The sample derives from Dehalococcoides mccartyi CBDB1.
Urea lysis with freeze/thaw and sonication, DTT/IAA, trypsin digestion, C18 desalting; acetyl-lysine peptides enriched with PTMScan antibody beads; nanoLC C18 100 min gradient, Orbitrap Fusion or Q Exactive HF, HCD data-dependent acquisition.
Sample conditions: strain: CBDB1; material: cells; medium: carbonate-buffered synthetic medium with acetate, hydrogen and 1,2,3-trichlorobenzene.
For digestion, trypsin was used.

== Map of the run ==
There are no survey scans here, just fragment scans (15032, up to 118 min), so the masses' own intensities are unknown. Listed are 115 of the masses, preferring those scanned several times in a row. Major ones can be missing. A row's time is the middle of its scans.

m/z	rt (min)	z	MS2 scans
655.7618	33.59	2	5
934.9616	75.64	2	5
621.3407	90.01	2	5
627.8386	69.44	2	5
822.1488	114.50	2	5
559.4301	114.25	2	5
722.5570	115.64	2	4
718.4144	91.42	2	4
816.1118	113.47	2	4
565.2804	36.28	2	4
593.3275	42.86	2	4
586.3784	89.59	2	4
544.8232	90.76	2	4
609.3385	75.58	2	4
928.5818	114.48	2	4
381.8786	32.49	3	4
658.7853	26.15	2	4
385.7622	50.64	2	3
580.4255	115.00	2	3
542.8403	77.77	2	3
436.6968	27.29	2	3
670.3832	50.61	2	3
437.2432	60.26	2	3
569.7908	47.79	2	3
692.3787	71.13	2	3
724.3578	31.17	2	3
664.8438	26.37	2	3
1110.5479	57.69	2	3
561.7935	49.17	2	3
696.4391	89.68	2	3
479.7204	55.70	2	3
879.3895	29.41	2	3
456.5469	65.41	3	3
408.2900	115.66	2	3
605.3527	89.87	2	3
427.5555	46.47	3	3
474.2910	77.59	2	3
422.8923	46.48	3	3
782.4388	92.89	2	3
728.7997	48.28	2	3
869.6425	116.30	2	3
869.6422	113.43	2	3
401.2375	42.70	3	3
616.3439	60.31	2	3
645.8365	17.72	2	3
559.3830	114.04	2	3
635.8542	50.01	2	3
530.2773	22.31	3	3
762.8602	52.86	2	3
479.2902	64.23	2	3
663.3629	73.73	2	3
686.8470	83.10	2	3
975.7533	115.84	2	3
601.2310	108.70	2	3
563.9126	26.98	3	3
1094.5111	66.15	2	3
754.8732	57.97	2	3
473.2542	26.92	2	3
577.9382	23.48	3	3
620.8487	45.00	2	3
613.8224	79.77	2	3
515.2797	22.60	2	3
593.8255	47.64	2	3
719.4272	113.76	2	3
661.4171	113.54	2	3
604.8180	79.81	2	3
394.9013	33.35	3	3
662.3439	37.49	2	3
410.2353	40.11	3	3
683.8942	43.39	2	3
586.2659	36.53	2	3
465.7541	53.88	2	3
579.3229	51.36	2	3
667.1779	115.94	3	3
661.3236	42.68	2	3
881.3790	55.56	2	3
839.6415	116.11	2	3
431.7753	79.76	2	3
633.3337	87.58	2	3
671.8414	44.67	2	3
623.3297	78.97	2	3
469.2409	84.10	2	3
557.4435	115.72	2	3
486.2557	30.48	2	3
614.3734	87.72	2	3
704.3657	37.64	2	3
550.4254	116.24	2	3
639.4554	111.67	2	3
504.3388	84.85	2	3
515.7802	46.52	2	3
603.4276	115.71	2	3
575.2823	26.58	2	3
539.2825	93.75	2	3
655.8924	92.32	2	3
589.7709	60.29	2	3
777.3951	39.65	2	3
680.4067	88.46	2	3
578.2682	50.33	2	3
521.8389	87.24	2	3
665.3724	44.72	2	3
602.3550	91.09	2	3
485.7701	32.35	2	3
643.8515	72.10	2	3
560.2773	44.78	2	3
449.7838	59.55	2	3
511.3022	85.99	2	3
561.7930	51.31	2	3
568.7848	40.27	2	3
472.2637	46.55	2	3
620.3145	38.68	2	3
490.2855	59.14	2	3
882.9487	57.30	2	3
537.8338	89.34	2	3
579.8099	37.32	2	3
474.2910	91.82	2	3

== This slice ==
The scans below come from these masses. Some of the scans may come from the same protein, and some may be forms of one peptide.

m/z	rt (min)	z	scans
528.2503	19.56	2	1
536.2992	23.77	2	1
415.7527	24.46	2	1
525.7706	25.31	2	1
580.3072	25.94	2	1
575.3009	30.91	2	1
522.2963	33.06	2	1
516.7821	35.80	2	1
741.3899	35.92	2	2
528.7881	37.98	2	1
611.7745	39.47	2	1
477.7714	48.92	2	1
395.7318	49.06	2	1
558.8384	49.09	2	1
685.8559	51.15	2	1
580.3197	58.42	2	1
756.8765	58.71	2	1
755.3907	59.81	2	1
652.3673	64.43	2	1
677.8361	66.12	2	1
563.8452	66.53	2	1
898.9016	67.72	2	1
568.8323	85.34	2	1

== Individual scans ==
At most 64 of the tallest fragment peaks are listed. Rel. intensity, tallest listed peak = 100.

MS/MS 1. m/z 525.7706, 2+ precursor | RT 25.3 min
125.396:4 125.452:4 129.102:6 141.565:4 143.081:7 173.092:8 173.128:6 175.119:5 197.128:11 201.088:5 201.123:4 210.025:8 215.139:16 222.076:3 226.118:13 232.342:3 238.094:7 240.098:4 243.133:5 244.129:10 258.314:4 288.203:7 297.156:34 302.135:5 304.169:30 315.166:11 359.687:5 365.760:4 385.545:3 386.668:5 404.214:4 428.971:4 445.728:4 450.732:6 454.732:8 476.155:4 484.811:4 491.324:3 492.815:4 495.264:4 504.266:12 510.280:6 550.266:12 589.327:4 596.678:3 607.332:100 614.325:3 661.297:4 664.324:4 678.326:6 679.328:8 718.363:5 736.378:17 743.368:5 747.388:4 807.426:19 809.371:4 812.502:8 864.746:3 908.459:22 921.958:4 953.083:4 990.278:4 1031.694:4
Rank 1: not identified

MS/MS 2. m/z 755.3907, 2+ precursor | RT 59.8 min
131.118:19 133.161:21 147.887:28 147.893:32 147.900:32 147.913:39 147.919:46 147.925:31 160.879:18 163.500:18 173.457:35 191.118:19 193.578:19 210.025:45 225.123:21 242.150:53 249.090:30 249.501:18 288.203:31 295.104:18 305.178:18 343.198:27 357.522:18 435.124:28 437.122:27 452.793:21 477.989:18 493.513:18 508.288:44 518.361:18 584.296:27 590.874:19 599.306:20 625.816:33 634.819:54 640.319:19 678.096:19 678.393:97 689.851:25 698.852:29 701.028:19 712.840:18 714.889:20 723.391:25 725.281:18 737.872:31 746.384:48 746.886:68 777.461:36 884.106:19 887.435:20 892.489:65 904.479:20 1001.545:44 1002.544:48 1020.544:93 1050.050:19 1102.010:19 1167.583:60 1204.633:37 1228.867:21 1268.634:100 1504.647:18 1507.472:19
Rank 1: LQTM[+15.9949]QDVGLGYIR 99%
Fragment ions:
131.118:19[none] 133.161:21[none] 147.887:28[none] 147.893:32[none] 147.900:32[none] 147.913:39[none] 147.919:46[none] 147.925:31[none] 160.879:18[none] 163.500:18[none] 173.457:35[none] 191.118:19[none] 193.578:19[none] 210.025:45[none] 225.123:21[b2-NH3] 242.150:53[b2] 249.090:30[internal TM[+15.9949]] 249.501:18[none] 288.203:31[y2] 295.104:18[none] 305.178:18[none] 343.198:27[b3] 357.522:18[none] 435.124:28[none] 437.122:27[none] 452.793:21[none] 477.989:18[none] 493.513:18[none] 508.288:44[y4] 518.361:18[none] 584.296:27[y10++] 590.874:19[none] 599.306:20[none] 625.816:33[y11-H2O++] 634.819:54[y11++] 640.319:19[none] 678.096:19[none] 678.393:97[y6] 689.851:25[none] 698.852:29[y12++] 701.028:19[none] 712.840:18[none] 714.889:20[none] 723.391:25[precursor-CH4SO++] 725.281:18[none] 737.872:31[none] 746.384:48[precursor-H2O++] 746.886:68[precursor-H2O++ M+1] 777.461:36[y7] 884.106:19[none] 887.435:20[none] 892.489:65[y8] 904.479:20[none] 1001.545:44[none] 1002.544:48[y9-H2O] 1020.544:93[y9] 1050.050:19[none] 1102.010:19[none] 1167.583:60[y10] 1204.633:37[y11-CH4SO] 1228.867:21[none] 1268.634:100[y11] 1504.647:18[none] 1507.472:19[none]

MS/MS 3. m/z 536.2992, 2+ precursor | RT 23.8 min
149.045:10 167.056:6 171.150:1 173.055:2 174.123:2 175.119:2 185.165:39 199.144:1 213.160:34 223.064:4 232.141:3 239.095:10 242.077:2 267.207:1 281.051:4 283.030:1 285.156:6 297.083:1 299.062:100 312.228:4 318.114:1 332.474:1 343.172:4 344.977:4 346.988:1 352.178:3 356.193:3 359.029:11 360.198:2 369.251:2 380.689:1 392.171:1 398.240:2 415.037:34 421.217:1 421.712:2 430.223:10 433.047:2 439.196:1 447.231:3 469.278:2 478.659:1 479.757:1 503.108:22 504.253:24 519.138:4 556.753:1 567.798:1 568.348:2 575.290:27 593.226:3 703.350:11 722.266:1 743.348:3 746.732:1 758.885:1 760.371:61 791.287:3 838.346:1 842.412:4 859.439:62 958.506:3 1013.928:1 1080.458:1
Rank 1: LVVGQAGSQGR 99%
Fragment ions:
149.045:10[none] 167.056:6[none] 171.150:1[internal VV-CO] 173.055:2[none] 174.123:2[none] 175.119:2[y1] 185.165:39[a2] 199.144:1[internal VV] 213.160:34[b2] 223.064:4[none] 232.141:3[y2] 239.095:10[none] 242.077:2[none] 267.207:1[none] 281.051:4[none] 283.030:1[none] 285.156:6[internal VGQ] 297.083:1[none] 299.062:100[none] 312.228:4[b3] 318.114:1[none] 332.474:1[none] 343.172:4[y3-NH3] 344.977:4[none] 346.988:1[none] 352.178:3[y7++] 356.193:3[internal VGQA] 359.029:11[none] 360.198:2[y3] 369.251:2[b4] 380.689:1[y8++] 392.171:1[none] 398.240:2[none] 415.037:34[none] 421.217:1[y9-H2O++] 421.712:2[y9-NH3++] 430.223:10[y9++] 433.047:2[none] 439.196:1[none] 447.231:3[y4] 469.278:2[none] 478.659:1[none] 479.757:1[y10++] 503.108:22[none] 504.253:24[y5] 519.138:4[none] 556.753:1[none] 567.798:1[none] 568.348:2[b6] 575.290:27[y6] 593.226:3[none] 703.350:11[y7] 722.266:1[none] 743.348:3[y8-NH3] 746.732:1[none] 758.885:1[none] 760.371:61[y8] 791.287:3[none] 838.346:1[none] 842.412:4[y9-NH3] 859.439:62[y9] 958.506:3[y10] 1013.928:1[none] 1080.458:1[none]

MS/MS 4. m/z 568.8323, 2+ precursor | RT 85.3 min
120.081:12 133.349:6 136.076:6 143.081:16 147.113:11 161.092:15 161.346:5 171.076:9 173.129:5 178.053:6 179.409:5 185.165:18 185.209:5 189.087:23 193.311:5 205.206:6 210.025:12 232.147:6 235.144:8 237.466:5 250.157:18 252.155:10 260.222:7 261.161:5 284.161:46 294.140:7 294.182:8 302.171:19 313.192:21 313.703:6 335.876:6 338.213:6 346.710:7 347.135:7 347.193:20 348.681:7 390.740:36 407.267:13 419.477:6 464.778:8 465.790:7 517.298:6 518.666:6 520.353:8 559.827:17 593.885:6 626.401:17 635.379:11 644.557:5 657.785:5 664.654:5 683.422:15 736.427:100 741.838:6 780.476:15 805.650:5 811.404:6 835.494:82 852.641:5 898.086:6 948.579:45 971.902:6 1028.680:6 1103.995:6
Rank 1: STLVTDILFK 99%
Fragment ions:
120.081:12[immonium F] 133.349:6[none] 136.076:6[none] 143.081:16[none] 147.113:11[y1] 161.092:15[a2] 161.346:5[none] 171.076:9[b2-H2O] 173.129:5[none] 178.053:6[none] 179.409:5[none] 185.165:18[none] 185.209:5[none] 189.087:23[b2] 193.311:5[none] 205.206:6[none] 210.025:12[none] 232.147:6[none] 235.144:8[none] 237.466:5[none] 250.157:18[none] 252.155:10[none] 260.222:7[none] 261.161:5[internal LF] 284.161:46[b3-H2O] 294.140:7[none] 294.182:8[y2] 302.171:19[b3] 313.192:21[none] 313.703:6[none] 335.876:6[none] 338.213:6[none] 346.710:7[none] 347.135:7[none] 347.193:20[none] 348.681:7[none] 390.740:36[none] 407.267:13[y3] 419.477:6[none] 464.778:8[none] 465.790:7[y8-H2O++] 517.298:6[none] 518.666:6[none] 520.353:8[y4] 559.827:17[precursor-H2O++] 593.885:6[none] 626.401:17[none] 635.379:11[y5] 644.557:5[none] 657.785:5[none] 664.654:5[none] 683.422:15[none] 736.427:100[y6] 741.838:6[none] 780.476:15[none] 805.650:5[none] 811.404:6[none] 835.494:82[y7] 852.641:5[none] 898.086:6[none] 948.579:45[y8] 971.902:6[none] 1028.680:6[none] 1103.995:6[none]

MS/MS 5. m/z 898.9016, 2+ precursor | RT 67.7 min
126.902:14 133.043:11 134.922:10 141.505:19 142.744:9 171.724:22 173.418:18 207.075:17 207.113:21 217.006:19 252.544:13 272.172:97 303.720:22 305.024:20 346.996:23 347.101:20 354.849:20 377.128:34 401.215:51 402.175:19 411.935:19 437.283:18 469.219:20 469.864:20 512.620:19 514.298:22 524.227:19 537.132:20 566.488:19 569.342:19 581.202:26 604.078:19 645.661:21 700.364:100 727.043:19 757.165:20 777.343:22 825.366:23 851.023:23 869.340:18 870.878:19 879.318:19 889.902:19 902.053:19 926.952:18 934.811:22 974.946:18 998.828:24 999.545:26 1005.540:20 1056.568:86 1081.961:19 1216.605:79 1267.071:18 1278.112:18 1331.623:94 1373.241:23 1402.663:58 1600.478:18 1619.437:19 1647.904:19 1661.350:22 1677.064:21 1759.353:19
Rank 1: FSC[+57.0215]ADC[+57.0215]GVSLGEIEPR 99%
Fragment ions:
126.902:14[none] 133.043:11[immonium C(cam)] 134.922:10[none] 141.505:19[none] 142.744:9[none] 171.724:22[none] 173.418:18[none] 207.075:17[none] 207.113:21[a2] 217.006:19[none] 252.544:13[none] 272.172:97[y2] 303.720:22[none] 305.024:20[none] 346.996:23[none] 347.101:20[internal C[+57.0215]AD] 354.849:20[none] 377.128:34[b3-H2O] 401.215:51[y3] 402.175:19[none] 411.935:19[none] 437.283:18[none] 469.219:20[none] 469.864:20[none] 512.620:19[none] 514.298:22[y4] 524.227:19[none] 537.132:20[none] 566.488:19[none] 569.342:19[none] 581.202:26[b5] 604.078:19[none] 645.661:21[none] 700.364:100[y6] 727.043:19[none] 757.165:20[none] 777.343:22[none] 825.366:23[y15++] 851.023:23[none] 869.340:18[none] 870.878:19[none] 879.318:19[b8-H2O] 889.902:19[precursor-H2O++] 902.053:19[none] 926.952:18[none] 934.811:22[none] 974.946:18[none] 998.828:24[none] 999.545:26[y9] 1005.540:20[none] 1056.568:86[y10] 1081.961:19[none] 1216.605:79[y11] 1267.071:18[none] 1278.112:18[none] 1331.623:94[y12] 1373.241:23[none] 1402.663:58[y13] 1600.478:18[none] 1619.437:19[none] 1647.904:19[none] 1661.350:22[none] 1677.064:21[none] 1759.353:19[none]

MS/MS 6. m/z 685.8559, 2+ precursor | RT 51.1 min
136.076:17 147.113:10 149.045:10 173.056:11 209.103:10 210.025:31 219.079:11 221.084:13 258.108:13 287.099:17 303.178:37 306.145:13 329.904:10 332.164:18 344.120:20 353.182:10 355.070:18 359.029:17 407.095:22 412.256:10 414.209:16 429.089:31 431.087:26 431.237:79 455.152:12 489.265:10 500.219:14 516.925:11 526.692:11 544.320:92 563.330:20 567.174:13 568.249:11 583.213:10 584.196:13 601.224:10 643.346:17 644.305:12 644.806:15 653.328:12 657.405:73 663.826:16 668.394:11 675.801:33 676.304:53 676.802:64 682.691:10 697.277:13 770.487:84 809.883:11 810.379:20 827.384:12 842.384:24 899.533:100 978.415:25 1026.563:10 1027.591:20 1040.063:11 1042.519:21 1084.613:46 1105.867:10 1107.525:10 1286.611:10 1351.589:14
Rank 1: DGNGQELLIQGAR 99%
Fragment ions:
136.076:17[none] 147.113:10[none] 149.045:10[none] 173.056:11[b2] 209.103:10[none] 210.025:31[none] 219.079:11[none] 221.084:13[none] 258.108:13[internal QE] 287.099:17[b3] 303.178:37[y3] 306.145:13[none] 329.904:10[none] 332.164:18[none] 344.120:20[b4] 353.182:10[none] 355.070:18[none] 359.029:17[none] 407.095:22[none] 412.256:10[internal LIQG] 414.209:16[y4-NH3] 429.089:31[none] 431.087:26[none] 431.237:79[y4] 455.152:12[b5-NH3] 489.265:10[none] 500.219:14[none] 516.925:11[none] 526.692:11[none] 544.320:92[y5] 563.330:20[none] 567.174:13[none] 568.249:11[none] 583.213:10[b6-H2O] 584.196:13[b6-NH3] 601.224:10[b6] 643.346:17[none] 644.305:12[none] 644.806:15[none] 653.328:12[none] 657.405:73[y6] 663.826:16[none] 668.394:11[none] 675.801:33[none] 676.304:53[none] 676.802:64[none] 682.691:10[none] 697.277:13[b7-NH3] 770.487:84[y7] 809.883:11[none] 810.379:20[none] 827.384:12[b8] 842.384:24[none] 899.533:100[y8] 978.415:25[none] 1026.563:10[none] 1027.591:20[y9] 1040.063:11[none] 1042.519:21[none] 1084.613:46[y10] 1105.867:10[none] 1107.525:10[none] 1286.611:10[none] 1351.589:14[none]

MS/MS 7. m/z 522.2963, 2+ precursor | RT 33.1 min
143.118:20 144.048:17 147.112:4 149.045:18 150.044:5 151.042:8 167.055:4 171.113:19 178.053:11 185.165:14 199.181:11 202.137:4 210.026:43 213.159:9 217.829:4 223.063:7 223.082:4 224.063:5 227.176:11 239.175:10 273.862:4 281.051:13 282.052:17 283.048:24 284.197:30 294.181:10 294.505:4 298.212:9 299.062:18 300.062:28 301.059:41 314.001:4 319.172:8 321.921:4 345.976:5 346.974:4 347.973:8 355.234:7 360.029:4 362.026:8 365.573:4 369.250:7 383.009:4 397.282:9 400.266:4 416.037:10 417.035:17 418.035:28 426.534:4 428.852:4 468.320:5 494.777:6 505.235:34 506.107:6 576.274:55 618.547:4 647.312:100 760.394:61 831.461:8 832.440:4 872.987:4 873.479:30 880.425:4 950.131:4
Rank 1: AVILAAGEGSR 99%
Fragment ions:
143.118:20[a2] 144.048:17[none] 147.112:4[none] 149.045:18[none] 150.044:5[none] 151.042:8[none] 167.055:4[none] 171.113:19[b2] 178.053:11[none] 185.165:14[internal VI-CO] 199.181:11[internal IL-CO] 202.137:4[none] 210.026:43[none] 213.159:9[internal VI] 217.829:4[none] 223.063:7[none] 223.082:4[none] 224.063:5[none] 227.176:11[internal IL] 239.175:10[none] 273.862:4[none] 281.051:13[none] 282.052:17[none] 283.048:24[none] 284.197:30[b3] 294.181:10[none] 294.505:4[none] 298.212:9[internal ILA] 299.062:18[none] 300.062:28[none] 301.059:41[none] 314.001:4[none] 319.172:8[y3] 321.921:4[none] 345.976:5[none] 346.974:4[none] 347.973:8[none] 355.234:7[none] 360.029:4[none] 362.026:8[none] 365.573:4[none] 369.250:7[internal ILAA] 383.009:4[none] 397.282:9[b4] 400.266:4[none] 416.037:10[none] 417.035:17[none] 418.035:28[none] 426.534:4[none] 428.852:4[none] 468.320:5[b5] 494.777:6[none] 505.235:34[y5] 506.107:6[none] 576.274:55[y6] 618.547:4[none] 647.312:100[y7] 760.394:61[y8] 831.461:8[none] 832.440:4[none] 872.987:4[none] 873.479:30[y9] 880.425:4[none] 950.131:4[none]

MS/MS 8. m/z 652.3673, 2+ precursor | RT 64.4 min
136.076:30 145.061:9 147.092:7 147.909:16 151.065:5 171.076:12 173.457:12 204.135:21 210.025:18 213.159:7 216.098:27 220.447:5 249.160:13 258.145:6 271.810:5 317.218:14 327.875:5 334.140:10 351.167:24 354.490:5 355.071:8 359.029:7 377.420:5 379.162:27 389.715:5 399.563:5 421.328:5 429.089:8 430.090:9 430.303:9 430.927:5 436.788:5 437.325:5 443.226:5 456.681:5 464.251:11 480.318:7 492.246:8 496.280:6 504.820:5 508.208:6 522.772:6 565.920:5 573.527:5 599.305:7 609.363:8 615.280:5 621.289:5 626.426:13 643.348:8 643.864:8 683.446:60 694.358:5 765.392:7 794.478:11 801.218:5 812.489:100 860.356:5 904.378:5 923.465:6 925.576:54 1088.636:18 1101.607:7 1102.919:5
Rank 1: SGAYIEGPVLIGK 50%; or SGAYLEGPVIIGK 50%
Fragment ions (top candidate):
136.076:30[immonium Y] 145.061:9[b2] 147.092:7[none] 147.909:16[none] 151.065:5[none] 171.076:12[none] 173.457:12[none] 204.135:21[y2] 210.025:18[none] 213.159:7[internal VL] 216.098:27[b3] 220.447:5[none] 249.160:13[none] 258.145:6[none] 271.810:5[none] 317.218:14[y3] 327.875:5[none] 334.140:10[none] 351.167:24[a4] 354.490:5[none] 355.071:8[none] 359.029:7[none] 377.420:5[none] 379.162:27[b4] 389.715:5[none] 399.563:5[none] 421.328:5[none] 429.089:8[none] 430.090:9[none] 430.303:9[y4] 430.927:5[none] 436.788:5[none] 437.325:5[none] 443.226:5[none] 456.681:5[none] 464.251:11[a5] 480.318:7[internal PVLIG] 492.246:8[b5] 496.280:6[none] 504.820:5[none] 508.208:6[none] 522.772:6[none] 565.920:5[none] 573.527:5[none] 599.305:7[none] 609.363:8[none] 615.280:5[none] 621.289:5[b6] 626.426:13[y6] 643.348:8[none] 643.864:8[none] 683.446:60[y7] 694.358:5[none] 765.392:7[none] 794.478:11[y8-H2O] 801.218:5[none] 812.489:100[y8] 860.356:5[none] 904.378:5[none] 923.465:6[none] 925.576:54[y9] 1088.636:18[y10] 1101.607:7[none] 1102.919:5[none]

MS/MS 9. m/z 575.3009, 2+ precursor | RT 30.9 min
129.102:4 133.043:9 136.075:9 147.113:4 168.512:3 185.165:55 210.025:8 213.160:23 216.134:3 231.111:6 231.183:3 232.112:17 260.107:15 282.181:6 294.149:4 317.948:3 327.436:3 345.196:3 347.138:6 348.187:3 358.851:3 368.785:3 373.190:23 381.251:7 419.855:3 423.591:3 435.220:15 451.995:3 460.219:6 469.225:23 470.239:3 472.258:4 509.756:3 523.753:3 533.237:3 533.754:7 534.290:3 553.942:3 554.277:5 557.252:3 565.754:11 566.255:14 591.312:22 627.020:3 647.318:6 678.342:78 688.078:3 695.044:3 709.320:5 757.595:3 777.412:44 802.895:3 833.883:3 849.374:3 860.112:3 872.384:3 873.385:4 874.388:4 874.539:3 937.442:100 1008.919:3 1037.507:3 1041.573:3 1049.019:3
Rank 1: LVC[+57.0215]VSGVSGSGK 99%
Fragment ions:
129.102:4[y1-H2O] 133.043:9[immonium C(cam)] 136.075:9[none] 147.113:4[y1] 168.512:3[none] 185.165:55[a2] 210.025:8[none] 213.160:23[b2] 216.134:3[none] 231.111:6[none] 231.183:3[none] 232.112:17[internal VC[+57.0215]-CO] 260.107:15[internal VC[+57.0215]] 282.181:6[none] 294.149:4[none] 317.948:3[none] 327.436:3[none] 345.196:3[a3] 347.138:6[internal C[+57.0215]VS] 348.187:3[y4] 358.851:3[none] 368.785:3[none] 373.190:23[b3] 381.251:7[none] 419.855:3[none] 423.591:3[none] 435.220:15[y5] 451.995:3[none] 460.219:6[y10-H2O++] 469.225:23[y10++] 470.239:3[none] 472.258:4[b4] 509.756:3[y11-H2O++] 523.753:3[none] 533.237:3[none] 533.754:7[none] 534.290:3[y6] 553.942:3[none] 554.277:5[none] 557.252:3[none] 565.754:11[none] 566.255:14[none] 591.312:22[y7] 627.020:3[none] 647.318:6[none] 678.342:78[y8] 688.078:3[none] 695.044:3[none] 709.320:5[none] 757.595:3[none] 777.412:44[y9] 802.895:3[none] 833.883:3[none] 849.374:3[none] 860.112:3[none] 872.384:3[none] 873.385:4[none] 874.388:4[none] 874.539:3[none] 937.442:100[y10] 1008.919:3[none] 1037.507:3[none] 1041.573:3[none] 1049.019:3[none]

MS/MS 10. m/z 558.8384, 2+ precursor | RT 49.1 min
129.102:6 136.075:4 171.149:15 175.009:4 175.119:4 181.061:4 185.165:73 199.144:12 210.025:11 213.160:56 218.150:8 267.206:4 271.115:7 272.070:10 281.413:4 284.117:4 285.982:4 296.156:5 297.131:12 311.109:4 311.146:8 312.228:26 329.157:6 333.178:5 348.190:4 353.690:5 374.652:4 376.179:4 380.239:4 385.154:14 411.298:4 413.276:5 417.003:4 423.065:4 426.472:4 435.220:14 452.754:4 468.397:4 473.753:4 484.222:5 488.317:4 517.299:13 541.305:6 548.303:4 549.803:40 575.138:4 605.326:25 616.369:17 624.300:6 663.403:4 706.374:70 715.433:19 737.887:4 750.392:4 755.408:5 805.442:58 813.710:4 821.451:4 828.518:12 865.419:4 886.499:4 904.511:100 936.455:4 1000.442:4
Rank 1: LVVVTGLSGSGK 90%
Fragment ions:
129.102:6[y1-H2O] 136.075:4[none] 171.149:15[internal VV-CO] 175.009:4[none] 175.119:4[none] 181.061:4[none] 185.165:73[a2] 199.144:12[internal VV] 210.025:11[none] 213.160:56[b2] 218.150:8[none] 267.206:4[none] 271.115:7[none] 272.070:10[none] 281.413:4[none] 284.117:4[none] 285.982:4[none] 296.156:5[none] 297.131:12[none] 311.109:4[none] 311.146:8[none] 312.228:26[b3] 329.157:6[none] 333.178:5[none] 348.190:4[y4] 353.690:5[y8++] 374.652:4[none] 376.179:4[none] 380.239:4[none] 385.154:14[none] 411.298:4[b4] 413.276:5[none] 417.003:4[none] 423.065:4[none] 426.472:4[none] 435.220:14[y5] 452.754:4[y10++] 468.397:4[none] 473.753:4[none] 484.222:5[none] 488.317:4[none] 517.299:13[none] 541.305:6[none] 548.303:4[y6] 549.803:40[none] 575.138:4[none] 605.326:25[y7] 616.369:17[none] 624.300:6[none] 663.403:4[none] 706.374:70[y8] 715.433:19[none] 737.887:4[none] 750.392:4[none] 755.408:5[none] 805.442:58[y9] 813.710:4[none] 821.451:4[none] 828.518:12[none] 865.419:4[none] 886.499:4[y10-H2O] 904.511:100[y10] 936.455:4[none] 1000.442:4[none]

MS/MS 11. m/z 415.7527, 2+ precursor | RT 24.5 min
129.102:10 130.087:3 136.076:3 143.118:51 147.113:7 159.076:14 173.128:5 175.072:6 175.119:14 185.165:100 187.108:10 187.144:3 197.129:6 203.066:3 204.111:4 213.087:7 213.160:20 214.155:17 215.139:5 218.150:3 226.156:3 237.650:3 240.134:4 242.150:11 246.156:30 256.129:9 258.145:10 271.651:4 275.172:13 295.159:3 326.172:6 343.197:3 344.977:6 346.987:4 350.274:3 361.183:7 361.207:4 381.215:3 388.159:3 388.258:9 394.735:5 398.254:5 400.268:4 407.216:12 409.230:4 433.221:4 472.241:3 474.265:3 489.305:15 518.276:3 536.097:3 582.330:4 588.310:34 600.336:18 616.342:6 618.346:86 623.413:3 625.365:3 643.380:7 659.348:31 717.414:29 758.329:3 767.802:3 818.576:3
Rank 1: LVETLQK 99%
Fragment ions:
129.102:10[y1-H2O] 130.087:3[y1-NH3] 136.076:3[none] 143.118:51[none] 147.113:7[y1] 159.076:14[none] 173.128:5[none] 175.072:6[none] 175.119:14[none] 185.165:100[a2] 187.108:10[none] 187.144:3[internal TL-CO] 197.129:6[internal TL-H2O] 203.066:3[none] 204.111:4[none] 213.087:7[none] 213.160:20[b2] 214.155:17[internal LQ-CO] 215.139:5[internal TL] 218.150:3[none] 226.156:3[none] 237.650:3[none] 240.134:4[none] 242.150:11[internal LQ] 246.156:30[none] 256.129:9[none] 258.145:10[y2-NH3] 271.651:4[none] 275.172:13[y2] 295.159:3[none] 326.172:6[none] 343.197:3[internal TLQ] 344.977:6[none] 346.987:4[none] 350.274:3[none] 361.183:7[none] 361.207:4[none] 381.215:3[none] 388.159:3[none] 388.258:9[y3] 394.735:5[none] 398.254:5[none] 400.268:4[none] 407.216:12[none] 409.230:4[none] 433.221:4[none] 472.241:3[internal ETLQ] 474.265:3[none] 489.305:15[y4] 518.276:3[none] 536.097:3[none] 582.330:4[none] 588.310:34[none] 600.336:18[y5-H2O] 616.342:6[none] 618.346:86[y5] 623.413:3[none] 625.365:3[none] 643.380:7[none] 659.348:31[none] 717.414:29[y6] 758.329:3[none] 767.802:3[none] 818.576:3[none]

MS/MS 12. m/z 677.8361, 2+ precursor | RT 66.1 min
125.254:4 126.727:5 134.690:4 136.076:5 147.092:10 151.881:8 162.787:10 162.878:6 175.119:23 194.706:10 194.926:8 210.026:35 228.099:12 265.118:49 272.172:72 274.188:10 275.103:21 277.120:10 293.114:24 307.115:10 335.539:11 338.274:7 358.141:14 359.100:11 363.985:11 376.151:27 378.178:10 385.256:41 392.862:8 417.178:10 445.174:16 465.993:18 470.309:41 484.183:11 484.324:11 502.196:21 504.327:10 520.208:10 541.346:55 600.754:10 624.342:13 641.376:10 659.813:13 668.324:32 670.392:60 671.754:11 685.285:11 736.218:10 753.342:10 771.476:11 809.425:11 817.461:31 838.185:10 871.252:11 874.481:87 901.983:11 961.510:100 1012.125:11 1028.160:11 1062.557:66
Rank 1: EYTSGFEGVIPR 99%
Fragment ions:
125.254:4[none] 126.727:5[none] 134.690:4[none] 136.076:5[immonium Y] 147.092:10[none] 151.881:8[none] 162.787:10[none] 162.878:6[none] 175.119:23[y1] 194.706:10[none] 194.926:8[none] 210.026:35[none] 228.099:12[none] 265.118:49[a2] 272.172:72[y2] 274.188:10[none] 275.103:21[b2-H2O] 277.120:10[internal FE] 293.114:24[b2] 307.115:10[none] 335.539:11[none] 338.274:7[none] 358.141:14[none] 359.100:11[none] 363.985:11[none] 376.151:27[b3-H2O] 378.178:10[none] 385.256:41[y3] 392.862:8[none] 417.178:10[none] 445.174:16[none] 465.993:18[none] 470.309:41[none] 484.183:11[none] 484.324:11[y4] 502.196:21[none] 504.327:10[none] 520.208:10[b5-H2O] 541.346:55[y5] 600.754:10[none] 624.342:13[none] 641.376:10[none] 659.813:13[none] 668.324:32[none] 670.392:60[y6] 671.754:11[none] 685.285:11[b6] 736.218:10[none] 753.342:10[none] 771.476:11[none] 809.425:11[none] 817.461:31[y7] 838.185:10[none] 871.252:11[none] 874.481:87[y8] 901.983:11[none] 961.510:100[y9] 1012.125:11[none] 1028.160:11[none] 1062.557:66[y10]

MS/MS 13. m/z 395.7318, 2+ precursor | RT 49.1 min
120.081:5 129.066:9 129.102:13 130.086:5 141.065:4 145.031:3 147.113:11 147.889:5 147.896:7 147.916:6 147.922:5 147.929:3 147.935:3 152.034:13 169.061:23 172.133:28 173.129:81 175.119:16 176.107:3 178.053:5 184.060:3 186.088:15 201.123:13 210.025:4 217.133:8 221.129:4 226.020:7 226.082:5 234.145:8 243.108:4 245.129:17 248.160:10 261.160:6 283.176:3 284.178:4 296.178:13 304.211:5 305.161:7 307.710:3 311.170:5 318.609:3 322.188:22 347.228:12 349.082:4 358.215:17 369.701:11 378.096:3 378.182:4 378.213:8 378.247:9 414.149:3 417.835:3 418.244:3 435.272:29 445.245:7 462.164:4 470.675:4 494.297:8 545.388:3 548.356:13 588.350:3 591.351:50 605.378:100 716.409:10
Rank 1: GQGLLFR 99%
Fragment ions:
120.081:5[immonium F] 129.066:9[none] 129.102:13[none] 130.086:5[none] 141.065:4[none] 145.031:3[none] 147.113:11[none] 147.889:5[none] 147.896:7[none] 147.916:6[none] 147.922:5[none] 147.929:3[none] 147.935:3[none] 152.034:13[none] 169.061:23[b2-NH3] 172.133:28[none] 173.129:81[none] 175.119:16[y1] 176.107:3[none] 178.053:5[none] 184.060:3[none] 186.088:15[b2] 201.123:13[none] 210.025:4[none] 217.133:8[none] 221.129:4[none] 226.020:7[none] 226.082:5[b3-NH3] 234.145:8[none] 243.108:4[b3] 245.129:17[none] 248.160:10[none] 261.160:6[none] 283.176:3[none] 284.178:4[none] 296.178:13[none] 304.211:5[none] 305.161:7[y2-NH3] 307.710:3[none] 311.170:5[none] 318.609:3[none] 322.188:22[y2] 347.228:12[none] 349.082:4[none] 358.215:17[none] 369.701:11[none] 378.096:3[none] 378.182:4[none] 378.213:8[none] 378.247:9[none] 414.149:3[none] 417.835:3[none] 418.244:3[y3-NH3] 435.272:29[y3] 445.245:7[none] 462.164:4[none] 470.675:4[none] 494.297:8[none] 545.388:3[none] 548.356:13[y4] 588.350:3[y5-NH3] 591.351:50[none] 605.378:100[y5] 716.409:10[y6-NH3]

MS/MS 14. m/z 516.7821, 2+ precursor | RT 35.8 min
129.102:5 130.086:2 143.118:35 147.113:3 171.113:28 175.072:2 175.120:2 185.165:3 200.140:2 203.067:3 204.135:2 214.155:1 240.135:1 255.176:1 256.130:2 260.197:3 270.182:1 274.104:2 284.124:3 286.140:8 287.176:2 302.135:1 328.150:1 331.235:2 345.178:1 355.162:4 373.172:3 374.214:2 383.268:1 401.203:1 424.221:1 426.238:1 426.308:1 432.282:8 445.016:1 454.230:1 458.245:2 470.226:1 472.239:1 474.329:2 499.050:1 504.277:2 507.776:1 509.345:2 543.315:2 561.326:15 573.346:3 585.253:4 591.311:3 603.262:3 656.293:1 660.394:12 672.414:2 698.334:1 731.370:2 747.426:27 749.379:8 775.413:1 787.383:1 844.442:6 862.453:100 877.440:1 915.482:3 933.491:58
Rank 1: VADSVETALK 99%
Fragment ions:
129.102:5[y1-H2O] 130.086:2[y1-NH3] 143.118:35[a2] 147.113:3[y1] 171.113:28[b2] 175.072:2[internal DS-CO] 175.120:2[none] 185.165:3[none] 200.140:2[none] 203.067:3[internal DS] 204.135:2[none] 214.155:1[none] 240.135:1[none] 255.176:1[none] 256.130:2[none] 260.197:3[y2] 270.182:1[none] 274.104:2[internal ADS] 284.124:3[internal DSV-H2O] 286.140:8[b3] 287.176:2[none] 302.135:1[internal DSV] 328.150:1[none] 331.235:2[y3] 345.178:1[a4] 355.162:4[b4-H2O] 373.172:3[b4] 374.214:2[y7++] 383.268:1[none] 401.203:1[internal VETA] 424.221:1[none] 426.238:1[none] 426.308:1[none] 432.282:8[y4] 445.016:1[none] 454.230:1[b5-H2O] 458.245:2[y9-H2O++] 470.226:1[none] 472.239:1[b5] 474.329:2[none] 499.050:1[none] 504.277:2[none] 507.776:1[precursor-H2O++] 509.345:2[none] 543.315:2[y5-H2O] 561.326:15[y5] 573.346:3[none] 585.253:4[none] 591.311:3[none] 603.262:3[none] 656.293:1[none] 660.394:12[y6] 672.414:2[none] 698.334:1[none] 731.370:2[none] 747.426:27[y7] 749.379:8[none] 775.413:1[none] 787.383:1[none] 844.442:6[y8-H2O] 862.453:100[y8] 877.440:1[none] 915.482:3[y9-H2O] 933.491:58[y9]

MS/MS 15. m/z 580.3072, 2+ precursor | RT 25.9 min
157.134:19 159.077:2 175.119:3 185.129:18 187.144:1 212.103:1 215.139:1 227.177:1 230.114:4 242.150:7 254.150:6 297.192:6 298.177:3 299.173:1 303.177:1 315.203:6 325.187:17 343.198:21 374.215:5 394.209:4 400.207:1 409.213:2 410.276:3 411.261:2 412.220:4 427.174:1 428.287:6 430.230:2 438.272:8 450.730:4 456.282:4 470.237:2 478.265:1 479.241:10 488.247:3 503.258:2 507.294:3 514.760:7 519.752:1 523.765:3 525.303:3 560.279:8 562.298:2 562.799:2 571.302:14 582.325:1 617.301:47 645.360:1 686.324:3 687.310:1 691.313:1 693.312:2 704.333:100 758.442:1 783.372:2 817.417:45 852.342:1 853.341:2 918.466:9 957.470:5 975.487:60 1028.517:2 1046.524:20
Rank 1: IAGTLSGGEAQR 99%
Fragment ions:
157.134:19[a2] 159.077:2[internal GT] 175.119:3[y1] 185.129:18[b2] 187.144:1[internal TL-CO] 212.103:1[internal AGT-H2O] 215.139:1[internal TL] 227.177:1[none] 230.114:4[internal AGT] 242.150:7[b3] 254.150:6[none] 297.192:6[none] 298.177:3[none] 299.173:1[none] 303.177:1[y2] 315.203:6[a4] 325.187:17[b4-H2O] 343.198:21[b4] 374.215:5[y3] 394.209:4[none] 400.207:1[y8-H2O++] 409.213:2[y8++] 410.276:3[none] 411.261:2[none] 412.220:4[none] 427.174:1[none] 428.287:6[a5] 430.230:2[none] 438.272:8[b5-H2O] 450.730:4[y9-H2O++] 456.282:4[b5] 470.237:2[none] 478.265:1[none] 479.241:10[y10-H2O++] 488.247:3[y10++] 503.258:2[y4] 507.294:3[none] 514.760:7[y11-H2O++] 519.752:1[none] 523.765:3[y11++] 525.303:3[b6-H2O] 560.279:8[y5] 562.298:2[none] 562.799:2[none] 571.302:14[precursor-H2O++] 582.325:1[b7-H2O] 617.301:47[y6] 645.360:1[none] 686.324:3[y7-H2O] 687.310:1[y7-NH3] 691.313:1[none] 693.312:2[none] 704.333:100[y7] 758.442:1[none] 783.372:2[none] 817.417:45[y8] 852.342:1[none] 853.341:2[none] 918.466:9[y9] 957.470:5[y10-H2O] 975.487:60[y10] 1028.517:2[y11-H2O] 1046.524:20[y11]

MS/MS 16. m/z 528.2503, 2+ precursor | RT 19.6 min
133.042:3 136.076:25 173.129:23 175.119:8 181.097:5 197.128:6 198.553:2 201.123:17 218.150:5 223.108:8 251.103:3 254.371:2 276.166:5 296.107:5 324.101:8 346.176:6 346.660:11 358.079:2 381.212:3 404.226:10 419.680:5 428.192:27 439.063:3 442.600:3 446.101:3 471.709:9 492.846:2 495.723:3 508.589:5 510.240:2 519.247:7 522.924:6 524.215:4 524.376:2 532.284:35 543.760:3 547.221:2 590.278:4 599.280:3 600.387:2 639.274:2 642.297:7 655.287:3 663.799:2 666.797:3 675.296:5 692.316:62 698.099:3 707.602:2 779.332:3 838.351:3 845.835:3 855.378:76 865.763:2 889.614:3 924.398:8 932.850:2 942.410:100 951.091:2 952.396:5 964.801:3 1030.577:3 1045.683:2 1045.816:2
Rank 1: ISYC[+57.0215]QQTR 99%
Fragment ions:
133.042:3[immonium C(cam)] 136.076:25[immonium Y] 173.129:23[a2] 175.119:8[y1] 181.097:5[none] 197.128:6[none] 198.553:2[none] 201.123:17[b2] 218.150:5[none] 223.108:8[internal SY-CO] 251.103:3[internal SY] 254.371:2[none] 276.166:5[y2] 296.107:5[internal YC[+57.0215]-CO] 324.101:8[internal YC[+57.0215]] 346.176:6[b3-H2O] 346.660:11[y5++] 358.079:2[none] 381.212:3[none] 404.226:10[y3] 419.680:5[y6-NH3++] 428.192:27[y6++] 439.063:3[none] 442.600:3[none] 446.101:3[none] 471.709:9[y7++] 492.846:2[none] 495.723:3[none] 508.589:5[none] 510.240:2[none] 519.247:7[precursor-H2O++] 522.924:6[none] 524.215:4[b4] 524.376:2[none] 532.284:35[y4] 543.760:3[none] 547.221:2[none] 590.278:4[none] 599.280:3[none] 600.387:2[none] 639.274:2[none] 642.297:7[none] 655.287:3[none] 663.799:2[none] 666.797:3[none] 675.296:5[none] 692.316:62[y5] 698.099:3[none] 707.602:2[none] 779.332:3[none] 838.351:3[y6-NH3] 845.835:3[none] 855.378:76[y6] 865.763:2[none] 889.614:3[none] 924.398:8[y7-H2O] 932.850:2[none] 942.410:100[y7] 951.091:2[none] 952.396:5[none] 964.801:3[none] 1030.577:3[none] 1045.683:2[none] 1045.816:2[none]

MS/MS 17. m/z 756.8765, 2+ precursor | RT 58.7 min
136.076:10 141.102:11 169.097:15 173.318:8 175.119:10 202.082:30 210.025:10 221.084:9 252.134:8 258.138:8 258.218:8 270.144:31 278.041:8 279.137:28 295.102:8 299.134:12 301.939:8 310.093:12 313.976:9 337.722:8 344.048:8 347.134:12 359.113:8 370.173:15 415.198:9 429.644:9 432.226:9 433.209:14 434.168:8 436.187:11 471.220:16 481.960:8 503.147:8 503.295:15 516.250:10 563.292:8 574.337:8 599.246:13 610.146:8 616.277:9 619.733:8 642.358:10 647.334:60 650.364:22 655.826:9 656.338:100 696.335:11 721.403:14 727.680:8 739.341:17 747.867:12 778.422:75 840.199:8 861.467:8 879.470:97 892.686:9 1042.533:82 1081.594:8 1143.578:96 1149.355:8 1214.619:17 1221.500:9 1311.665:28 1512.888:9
Rank 1: SNPATYTGAFTNIR 99%
Fragment ions:
136.076:10[immonium Y] 141.102:11[internal PA-CO] 169.097:15[internal PA] 173.318:8[none] 175.119:10[y1] 202.082:30[b2] 210.025:10[none] 221.084:9[none] 252.134:8[internal PAT-H2O] 258.138:8[none] 258.218:8[none] 270.144:31[internal PAT] 278.041:8[none] 279.137:28[none] 295.102:8[none] 299.134:12[b3] 301.939:8[none] 310.093:12[none] 313.976:9[none] 337.722:8[none] 344.048:8[none] 347.134:12[none] 359.113:8[none] 370.173:15[b4] 415.198:9[none] 429.644:9[none] 432.226:9[none] 433.209:14[internal PATY] 434.168:8[none] 436.187:11[none] 471.220:16[b5] 481.960:8[none] 503.147:8[none] 503.295:15[y4] 516.250:10[none] 563.292:8[y10-H2O++] 574.337:8[none] 599.246:13[none] 610.146:8[none] 616.277:9[b6-H2O] 619.733:8[none] 642.358:10[none] 647.334:60[y12-H2O++] 650.364:22[y5] 655.826:9[none] 656.338:100[y12++] 696.335:11[none] 721.403:14[y6] 727.680:8[none] 739.341:17[none] 747.867:12[precursor-H2O++] 778.422:75[y7] 840.199:8[none] 861.467:8[y8-H2O] 879.470:97[y8] 892.686:9[none] 1042.533:82[y9] 1081.594:8[none] 1143.578:96[y10] 1149.355:8[none] 1214.619:17[y11] 1221.500:9[none] 1311.665:28[y12] 1512.888:9[none]

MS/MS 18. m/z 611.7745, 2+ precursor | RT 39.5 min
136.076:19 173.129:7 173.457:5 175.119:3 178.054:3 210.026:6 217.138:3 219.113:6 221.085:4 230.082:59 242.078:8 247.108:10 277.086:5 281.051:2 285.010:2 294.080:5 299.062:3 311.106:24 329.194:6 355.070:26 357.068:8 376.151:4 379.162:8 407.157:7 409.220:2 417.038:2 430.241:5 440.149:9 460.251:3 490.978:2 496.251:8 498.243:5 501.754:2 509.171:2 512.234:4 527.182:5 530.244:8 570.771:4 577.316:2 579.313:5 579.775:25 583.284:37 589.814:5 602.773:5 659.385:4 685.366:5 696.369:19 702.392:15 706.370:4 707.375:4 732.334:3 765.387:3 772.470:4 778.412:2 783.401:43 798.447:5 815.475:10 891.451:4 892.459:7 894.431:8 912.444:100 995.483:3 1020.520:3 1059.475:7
Rank 1: YM[+15.9949]ESLSSYAR 99%
Fragment ions:
136.076:19[immonium Y] 173.129:7[none] 173.457:5[none] 175.119:3[y1] 178.054:3[none] 210.026:6[none] 217.138:3[none] 219.113:6[none] 221.085:4[none] 230.082:59[none] 242.078:8[none] 247.108:10[b2-CH4SO] 277.086:5[internal M[+15.9949]E] 281.051:2[none] 285.010:2[none] 294.080:5[none] 299.062:3[none] 311.106:24[b2] 329.194:6[none] 355.070:26[none] 357.068:8[none] 376.151:4[b3-CH4SO] 379.162:8[none] 407.157:7[none] 409.220:2[y3] 417.038:2[none] 430.241:5[none] 440.149:9[b3] 460.251:3[none] 490.978:2[none] 496.251:8[y4] 498.243:5[y9-CH4SO++] 501.754:2[none] 509.171:2[b4-H2O] 512.234:4[none] 527.182:5[b4] 530.244:8[y9++] 570.771:4[none] 577.316:2[none] 579.313:5[none] 579.775:25[precursor-CH4SO++] 583.284:37[y5] 589.814:5[none] 602.773:5[precursor-H2O++] 659.385:4[none] 685.366:5[none] 696.369:19[y6] 702.392:15[none] 706.370:4[none] 707.375:4[none] 732.334:3[none] 765.387:3[y7-H2O] 772.470:4[none] 778.412:2[none] 783.401:43[y7] 798.447:5[none] 815.475:10[none] 891.451:4[none] 892.459:7[none] 894.431:8[y8-H2O] 912.444:100[y8] 995.483:3[y9-CH4SO] 1020.520:3[none] 1059.475:7[y9]

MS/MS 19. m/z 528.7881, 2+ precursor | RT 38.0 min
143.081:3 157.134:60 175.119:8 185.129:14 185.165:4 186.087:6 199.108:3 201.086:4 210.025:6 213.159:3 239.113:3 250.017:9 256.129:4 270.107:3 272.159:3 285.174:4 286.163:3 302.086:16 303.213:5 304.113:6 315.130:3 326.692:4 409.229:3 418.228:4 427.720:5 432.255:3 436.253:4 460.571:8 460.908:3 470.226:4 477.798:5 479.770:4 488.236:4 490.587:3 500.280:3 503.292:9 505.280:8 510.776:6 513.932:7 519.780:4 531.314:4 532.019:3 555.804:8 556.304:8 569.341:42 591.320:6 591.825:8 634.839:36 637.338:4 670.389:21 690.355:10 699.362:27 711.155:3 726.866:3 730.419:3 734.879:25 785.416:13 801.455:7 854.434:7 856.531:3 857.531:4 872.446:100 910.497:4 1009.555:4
Rank 1: AISDTPLSPR 99%
Fragment ions:
143.081:3[none] 157.134:60[a2] 175.119:8[y1] 185.129:14[b2] 185.165:4[none] 186.087:6[none] 199.108:3[internal TP] 201.086:4[none] 210.025:6[none] 213.159:3[none] 239.113:3[none] 250.017:9[none] 256.129:4[none] 270.107:3[none] 272.159:3[b3] 285.174:4[y5++] 286.163:3[none] 302.086:16[none] 303.213:5[none] 304.113:6[internal SDT] 315.130:3[none] 326.692:4[y6-H2O++] 409.229:3[none] 418.228:4[none] 427.720:5[y8-H2O++] 432.255:3[none] 436.253:4[none] 460.571:8[none] 460.908:3[none] 470.226:4[b5-H2O] 477.798:5[none] 479.770:4[none] 488.236:4[b5] 490.587:3[none] 500.280:3[none] 503.292:9[none] 505.280:8[none] 510.776:6[none] 513.932:7[none] 519.780:4[precursor-H2O++] 531.314:4[none] 532.019:3[none] 555.804:8[none] 556.304:8[none] 569.341:42[y5] 591.320:6[none] 591.825:8[none] 634.839:36[none] 637.338:4[none] 670.389:21[y6] 690.355:10[none] 699.362:27[none] 711.155:3[none] 726.866:3[none] 730.419:3[none] 734.879:25[none] 785.416:13[none] 801.455:7[none] 854.434:7[y8-H2O] 856.531:3[none] 857.531:4[none] 872.446:100[y8] 910.497:4[none] 1009.555:4[none]

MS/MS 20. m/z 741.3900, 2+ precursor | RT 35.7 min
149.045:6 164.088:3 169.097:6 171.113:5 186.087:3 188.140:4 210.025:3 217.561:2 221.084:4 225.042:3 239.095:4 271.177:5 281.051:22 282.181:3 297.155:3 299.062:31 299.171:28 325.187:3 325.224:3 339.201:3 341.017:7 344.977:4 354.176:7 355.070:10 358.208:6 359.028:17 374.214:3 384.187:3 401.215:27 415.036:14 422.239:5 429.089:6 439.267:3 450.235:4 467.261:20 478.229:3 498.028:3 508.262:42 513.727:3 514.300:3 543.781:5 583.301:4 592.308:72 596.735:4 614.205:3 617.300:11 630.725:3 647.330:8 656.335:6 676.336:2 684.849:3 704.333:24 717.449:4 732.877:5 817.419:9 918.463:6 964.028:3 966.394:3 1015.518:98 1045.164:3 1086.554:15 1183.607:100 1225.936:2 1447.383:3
Rank 1: IGQPAPTLSGGEAQR 99%
Fragment ions:
149.045:6[none] 164.088:3[none] 169.097:6[internal PA] 171.113:5[b2] 186.087:3[internal GQ] 188.140:4[none] 210.025:3[none] 217.561:2[none] 221.084:4[none] 225.042:3[none] 239.095:4[none] 271.177:5[a3] 281.051:22[none] 282.181:3[none] 297.155:3[internal QPA] 299.062:31[none] 299.171:28[b3] 325.187:3[none] 325.224:3[none] 339.201:3[none] 341.017:7[none] 344.977:4[none] 354.176:7[internal GQPA] 355.070:10[none] 358.208:6[none] 359.028:17[none] 374.214:3[y3] 384.187:3[none] 401.215:27[none] 415.036:14[none] 422.239:5[none] 429.089:6[none] 439.267:3[a5] 450.235:4[b5-NH3] 467.261:20[b5] 478.229:3[none] 498.028:3[none] 508.262:42[y10++] 513.727:3[none] 514.300:3[none] 543.781:5[y11++] 583.301:4[y12-H2O++] 592.308:72[y12++] 596.735:4[none] 614.205:3[none] 617.300:11[y6] 630.725:3[none] 647.330:8[y13-H2O++] 656.335:6[y13++] 676.336:2[y14-NH3++] 684.849:3[y14++] 704.333:24[y7] 717.449:4[none] 732.877:5[precursor-NH3++] 817.419:9[y8] 918.463:6[y9] 964.028:3[none] 966.394:3[none] 1015.518:98[y10] 1045.164:3[none] 1086.554:15[y11] 1183.607:100[y12] 1225.936:2[none] 1447.383:3[none]

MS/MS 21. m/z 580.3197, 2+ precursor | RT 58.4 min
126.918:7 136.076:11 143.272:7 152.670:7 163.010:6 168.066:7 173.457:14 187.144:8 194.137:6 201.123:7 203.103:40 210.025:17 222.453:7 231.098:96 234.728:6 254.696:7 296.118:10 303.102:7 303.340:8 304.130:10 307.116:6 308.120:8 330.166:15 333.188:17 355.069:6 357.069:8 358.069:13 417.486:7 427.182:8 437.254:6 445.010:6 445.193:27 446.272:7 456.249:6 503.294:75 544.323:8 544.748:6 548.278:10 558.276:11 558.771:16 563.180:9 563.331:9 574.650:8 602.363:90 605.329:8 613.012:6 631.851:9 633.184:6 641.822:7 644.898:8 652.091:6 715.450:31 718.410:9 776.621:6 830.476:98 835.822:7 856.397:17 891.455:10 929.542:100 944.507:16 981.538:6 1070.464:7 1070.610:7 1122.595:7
Rank 1: TEVDIVGIASR 99%
Fragment ions:
126.918:7[none] 136.076:11[none] 143.272:7[none] 152.670:7[none] 163.010:6[none] 168.066:7[none] 173.457:14[none] 187.144:8[none] 194.137:6[none] 201.123:7[none] 203.103:40[a2] 210.025:17[none] 222.453:7[none] 231.098:96[b2] 234.728:6[none] 254.696:7[none] 296.118:10[none] 303.102:7[none] 303.340:8[none] 304.130:10[none] 307.116:6[none] 308.120:8[none] 330.166:15[b3] 333.188:17[y3] 355.069:6[none] 357.069:8[none] 358.069:13[none] 417.486:7[none] 427.182:8[b4-H2O] 437.254:6[none] 445.010:6[none] 445.193:27[b4] 446.272:7[y4] 456.249:6[none] 503.294:75[y5] 544.323:8[none] 544.748:6[none] 548.278:10[none] 558.276:11[b5] 558.771:16[none] 563.180:9[none] 563.331:9[none] 574.650:8[none] 602.363:90[y6] 605.329:8[none] 613.012:6[none] 631.851:9[none] 633.184:6[none] 641.822:7[none] 644.898:8[none] 652.091:6[none] 715.450:31[y7] 718.410:9[none] 776.621:6[none] 830.476:98[y8] 835.822:7[none] 856.397:17[none] 891.455:10[none] 929.542:100[y9] 944.507:16[none] 981.538:6[none] 1070.464:7[none] 1070.610:7[none] 1122.595:7[none]

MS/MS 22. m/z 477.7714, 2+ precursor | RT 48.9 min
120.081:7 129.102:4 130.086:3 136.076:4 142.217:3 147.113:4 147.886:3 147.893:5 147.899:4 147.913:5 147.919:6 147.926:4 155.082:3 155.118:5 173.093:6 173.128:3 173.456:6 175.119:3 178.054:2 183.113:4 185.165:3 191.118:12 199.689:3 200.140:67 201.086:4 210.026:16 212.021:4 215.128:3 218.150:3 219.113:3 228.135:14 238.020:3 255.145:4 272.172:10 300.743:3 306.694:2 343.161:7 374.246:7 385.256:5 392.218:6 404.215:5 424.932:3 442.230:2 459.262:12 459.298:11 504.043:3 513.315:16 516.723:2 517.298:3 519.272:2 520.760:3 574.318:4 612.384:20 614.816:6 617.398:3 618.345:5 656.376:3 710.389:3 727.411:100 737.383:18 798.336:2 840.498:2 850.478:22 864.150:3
Rank 1: NIDVQIPR 99%
Fragment ions:
120.081:7[none] 129.102:4[none] 130.086:3[none] 136.076:4[none] 142.217:3[none] 147.113:4[none] 147.886:3[none] 147.893:5[none] 147.899:4[none] 147.913:5[none] 147.919:6[none] 147.926:4[none] 155.082:3[none] 155.118:5[none] 173.093:6[none] 173.128:3[none] 173.456:6[none] 175.119:3[y1] 178.054:2[none] 183.113:4[none] 185.165:3[none] 191.118:12[none] 199.689:3[none] 200.140:67[a2] 201.086:4[none] 210.026:16[none] 212.021:4[none] 215.128:3[none] 218.150:3[none] 219.113:3[none] 228.135:14[b2] 238.020:3[none] 255.145:4[y2-NH3] 272.172:10[y2] 300.743:3[none] 306.694:2[y5++] 343.161:7[b3] 374.246:7[none] 385.256:5[y3] 392.218:6[none] 404.215:5[none] 424.932:3[none] 442.230:2[b4] 459.262:12[none] 459.298:11[none] 504.043:3[none] 513.315:16[y4] 516.723:2[none] 517.298:3[none] 519.272:2[none] 520.760:3[none] 574.318:4[none] 612.384:20[y5] 614.816:6[none] 617.398:3[none] 618.345:5[none] 656.376:3[none] 710.389:3[y6-NH3] 727.411:100[y6] 737.383:18[none] 798.336:2[none] 840.498:2[y7] 850.478:22[none] 864.150:3[none]

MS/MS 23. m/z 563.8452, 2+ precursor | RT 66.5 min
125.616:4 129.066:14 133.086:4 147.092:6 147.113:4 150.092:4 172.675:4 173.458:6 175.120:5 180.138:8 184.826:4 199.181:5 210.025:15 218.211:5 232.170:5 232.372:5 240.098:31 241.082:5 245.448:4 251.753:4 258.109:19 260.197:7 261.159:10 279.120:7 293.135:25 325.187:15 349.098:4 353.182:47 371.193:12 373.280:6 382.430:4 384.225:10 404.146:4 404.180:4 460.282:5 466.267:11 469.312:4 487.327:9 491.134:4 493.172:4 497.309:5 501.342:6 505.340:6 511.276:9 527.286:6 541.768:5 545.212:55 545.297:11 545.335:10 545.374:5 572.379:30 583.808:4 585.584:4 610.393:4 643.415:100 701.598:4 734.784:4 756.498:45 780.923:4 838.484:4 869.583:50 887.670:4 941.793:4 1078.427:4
Rank 1: EQLIAAQILK 99%
Fragment ions:
125.616:4[none] 129.066:14[none] 133.086:4[none] 147.092:6[none] 147.113:4[y1] 150.092:4[none] 172.675:4[none] 173.458:6[none] 175.120:5[none] 180.138:8[none] 184.826:4[none] 199.181:5[none] 210.025:15[none] 218.211:5[none] 232.170:5[none] 232.372:5[none] 240.098:31[b2-H2O] 241.082:5[b2-NH3] 245.448:4[none] 251.753:4[none] 258.109:19[b2] 260.197:7[y2] 261.159:10[none] 279.120:7[none] 293.135:25[none] 325.187:15[none] 349.098:4[none] 353.182:47[b3-H2O] 371.193:12[b3] 373.280:6[y3] 382.430:4[none] 384.225:10[internal IAAQ] 404.146:4[none] 404.180:4[none] 460.282:5[none] 466.267:11[b4-H2O] 469.312:4[none] 487.327:9[none] 491.134:4[none] 493.172:4[none] 497.309:5[none] 501.342:6[y4] 505.340:6[none] 511.276:9[none] 527.286:6[none] 541.768:5[none] 545.212:55[none] 545.297:11[none] 545.335:10[none] 545.374:5[none] 572.379:30[y5] 583.808:4[none] 585.584:4[none] 610.393:4[none] 643.415:100[y6] 701.598:4[none] 734.784:4[none] 756.498:45[y7] 780.923:4[none] 838.484:4[none] 869.583:50[y8] 887.670:4[none] 941.793:4[none] 1078.427:4[none]

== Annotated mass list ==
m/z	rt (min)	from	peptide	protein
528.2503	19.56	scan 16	ISYC[+57.0215]QQTR	rfbA
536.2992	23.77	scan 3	LVVGQAGSQGR	uvrA
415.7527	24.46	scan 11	LVETLQK	uvrA
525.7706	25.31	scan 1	unassigned	-
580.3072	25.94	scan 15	IAGTLSGGEAQR	uvrA
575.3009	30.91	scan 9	LVC[+57.0215]VSGVSGSGK	uvrA
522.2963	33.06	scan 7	AVILAAGEGSR	rfbA
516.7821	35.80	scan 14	VADSVETALK	uvrA
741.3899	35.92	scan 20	IGQPAPTLSGGEAQR	uvrA
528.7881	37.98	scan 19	AISDTPLSPR	rfbA
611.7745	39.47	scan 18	YM[+15.9949]ESLSSYAR	uvrA
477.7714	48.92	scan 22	NIDVQIPR	uvrA
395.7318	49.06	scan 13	GQGLLFR	ispG
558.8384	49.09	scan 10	LVVVTGLSGSGK	uvrA
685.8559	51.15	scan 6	DGNGQELLIQGAR	uvrA
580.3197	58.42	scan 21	TEVDIVGIASR	ispG
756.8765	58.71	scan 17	SNPATYTGAFTNIR	uvrA
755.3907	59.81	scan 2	LQTM[+15.9949]QDVGLGYIR	uvrA
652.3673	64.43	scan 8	SGAYIEGPVLIGK (I or L uncertain)	rfbA
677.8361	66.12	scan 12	EYTSGFEGVIPR	uvrA
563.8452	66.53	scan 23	EQLIAAQILK	uvrA
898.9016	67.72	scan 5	FSC[+57.0215]ADC[+57.0215]GVSLGEIEPR	uvrA
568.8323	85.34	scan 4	STLVTDILFK	uvrA

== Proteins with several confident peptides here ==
- Scans 2, 3, 4, 5, 6, 9, 10, 11, 12, 14, 15, 17, 18, 20, 22 and 23: 16 peptides of UvrABC system protein A (uvrA, A0A916P3U0). These scans cover residues 18-25, 28-39, 55-64, 209-229, 251-266, 366-377, 454-463, 485-496, 529-535, 608-620, 636-657, 699-712 and 810-837 of its 944 residues.
- Scans 7, 8, 16 and 19: 4 peptides of Glucose-1-phosphate thymidylyltransferase (rfbA, A0A916NUK3). These scans cover residues 3-13, 74-81, 175-184 and 259-271 of its 400 residues.
- Scans 13 and 21: 2 peptides of 4-hydroxy-3-methylbut-2-en-1-yl diphosphate synthase (flavodoxin) (ispG, Q3ZZC9). These scans cover residues 269-279 and 318-324 of its 348 residues.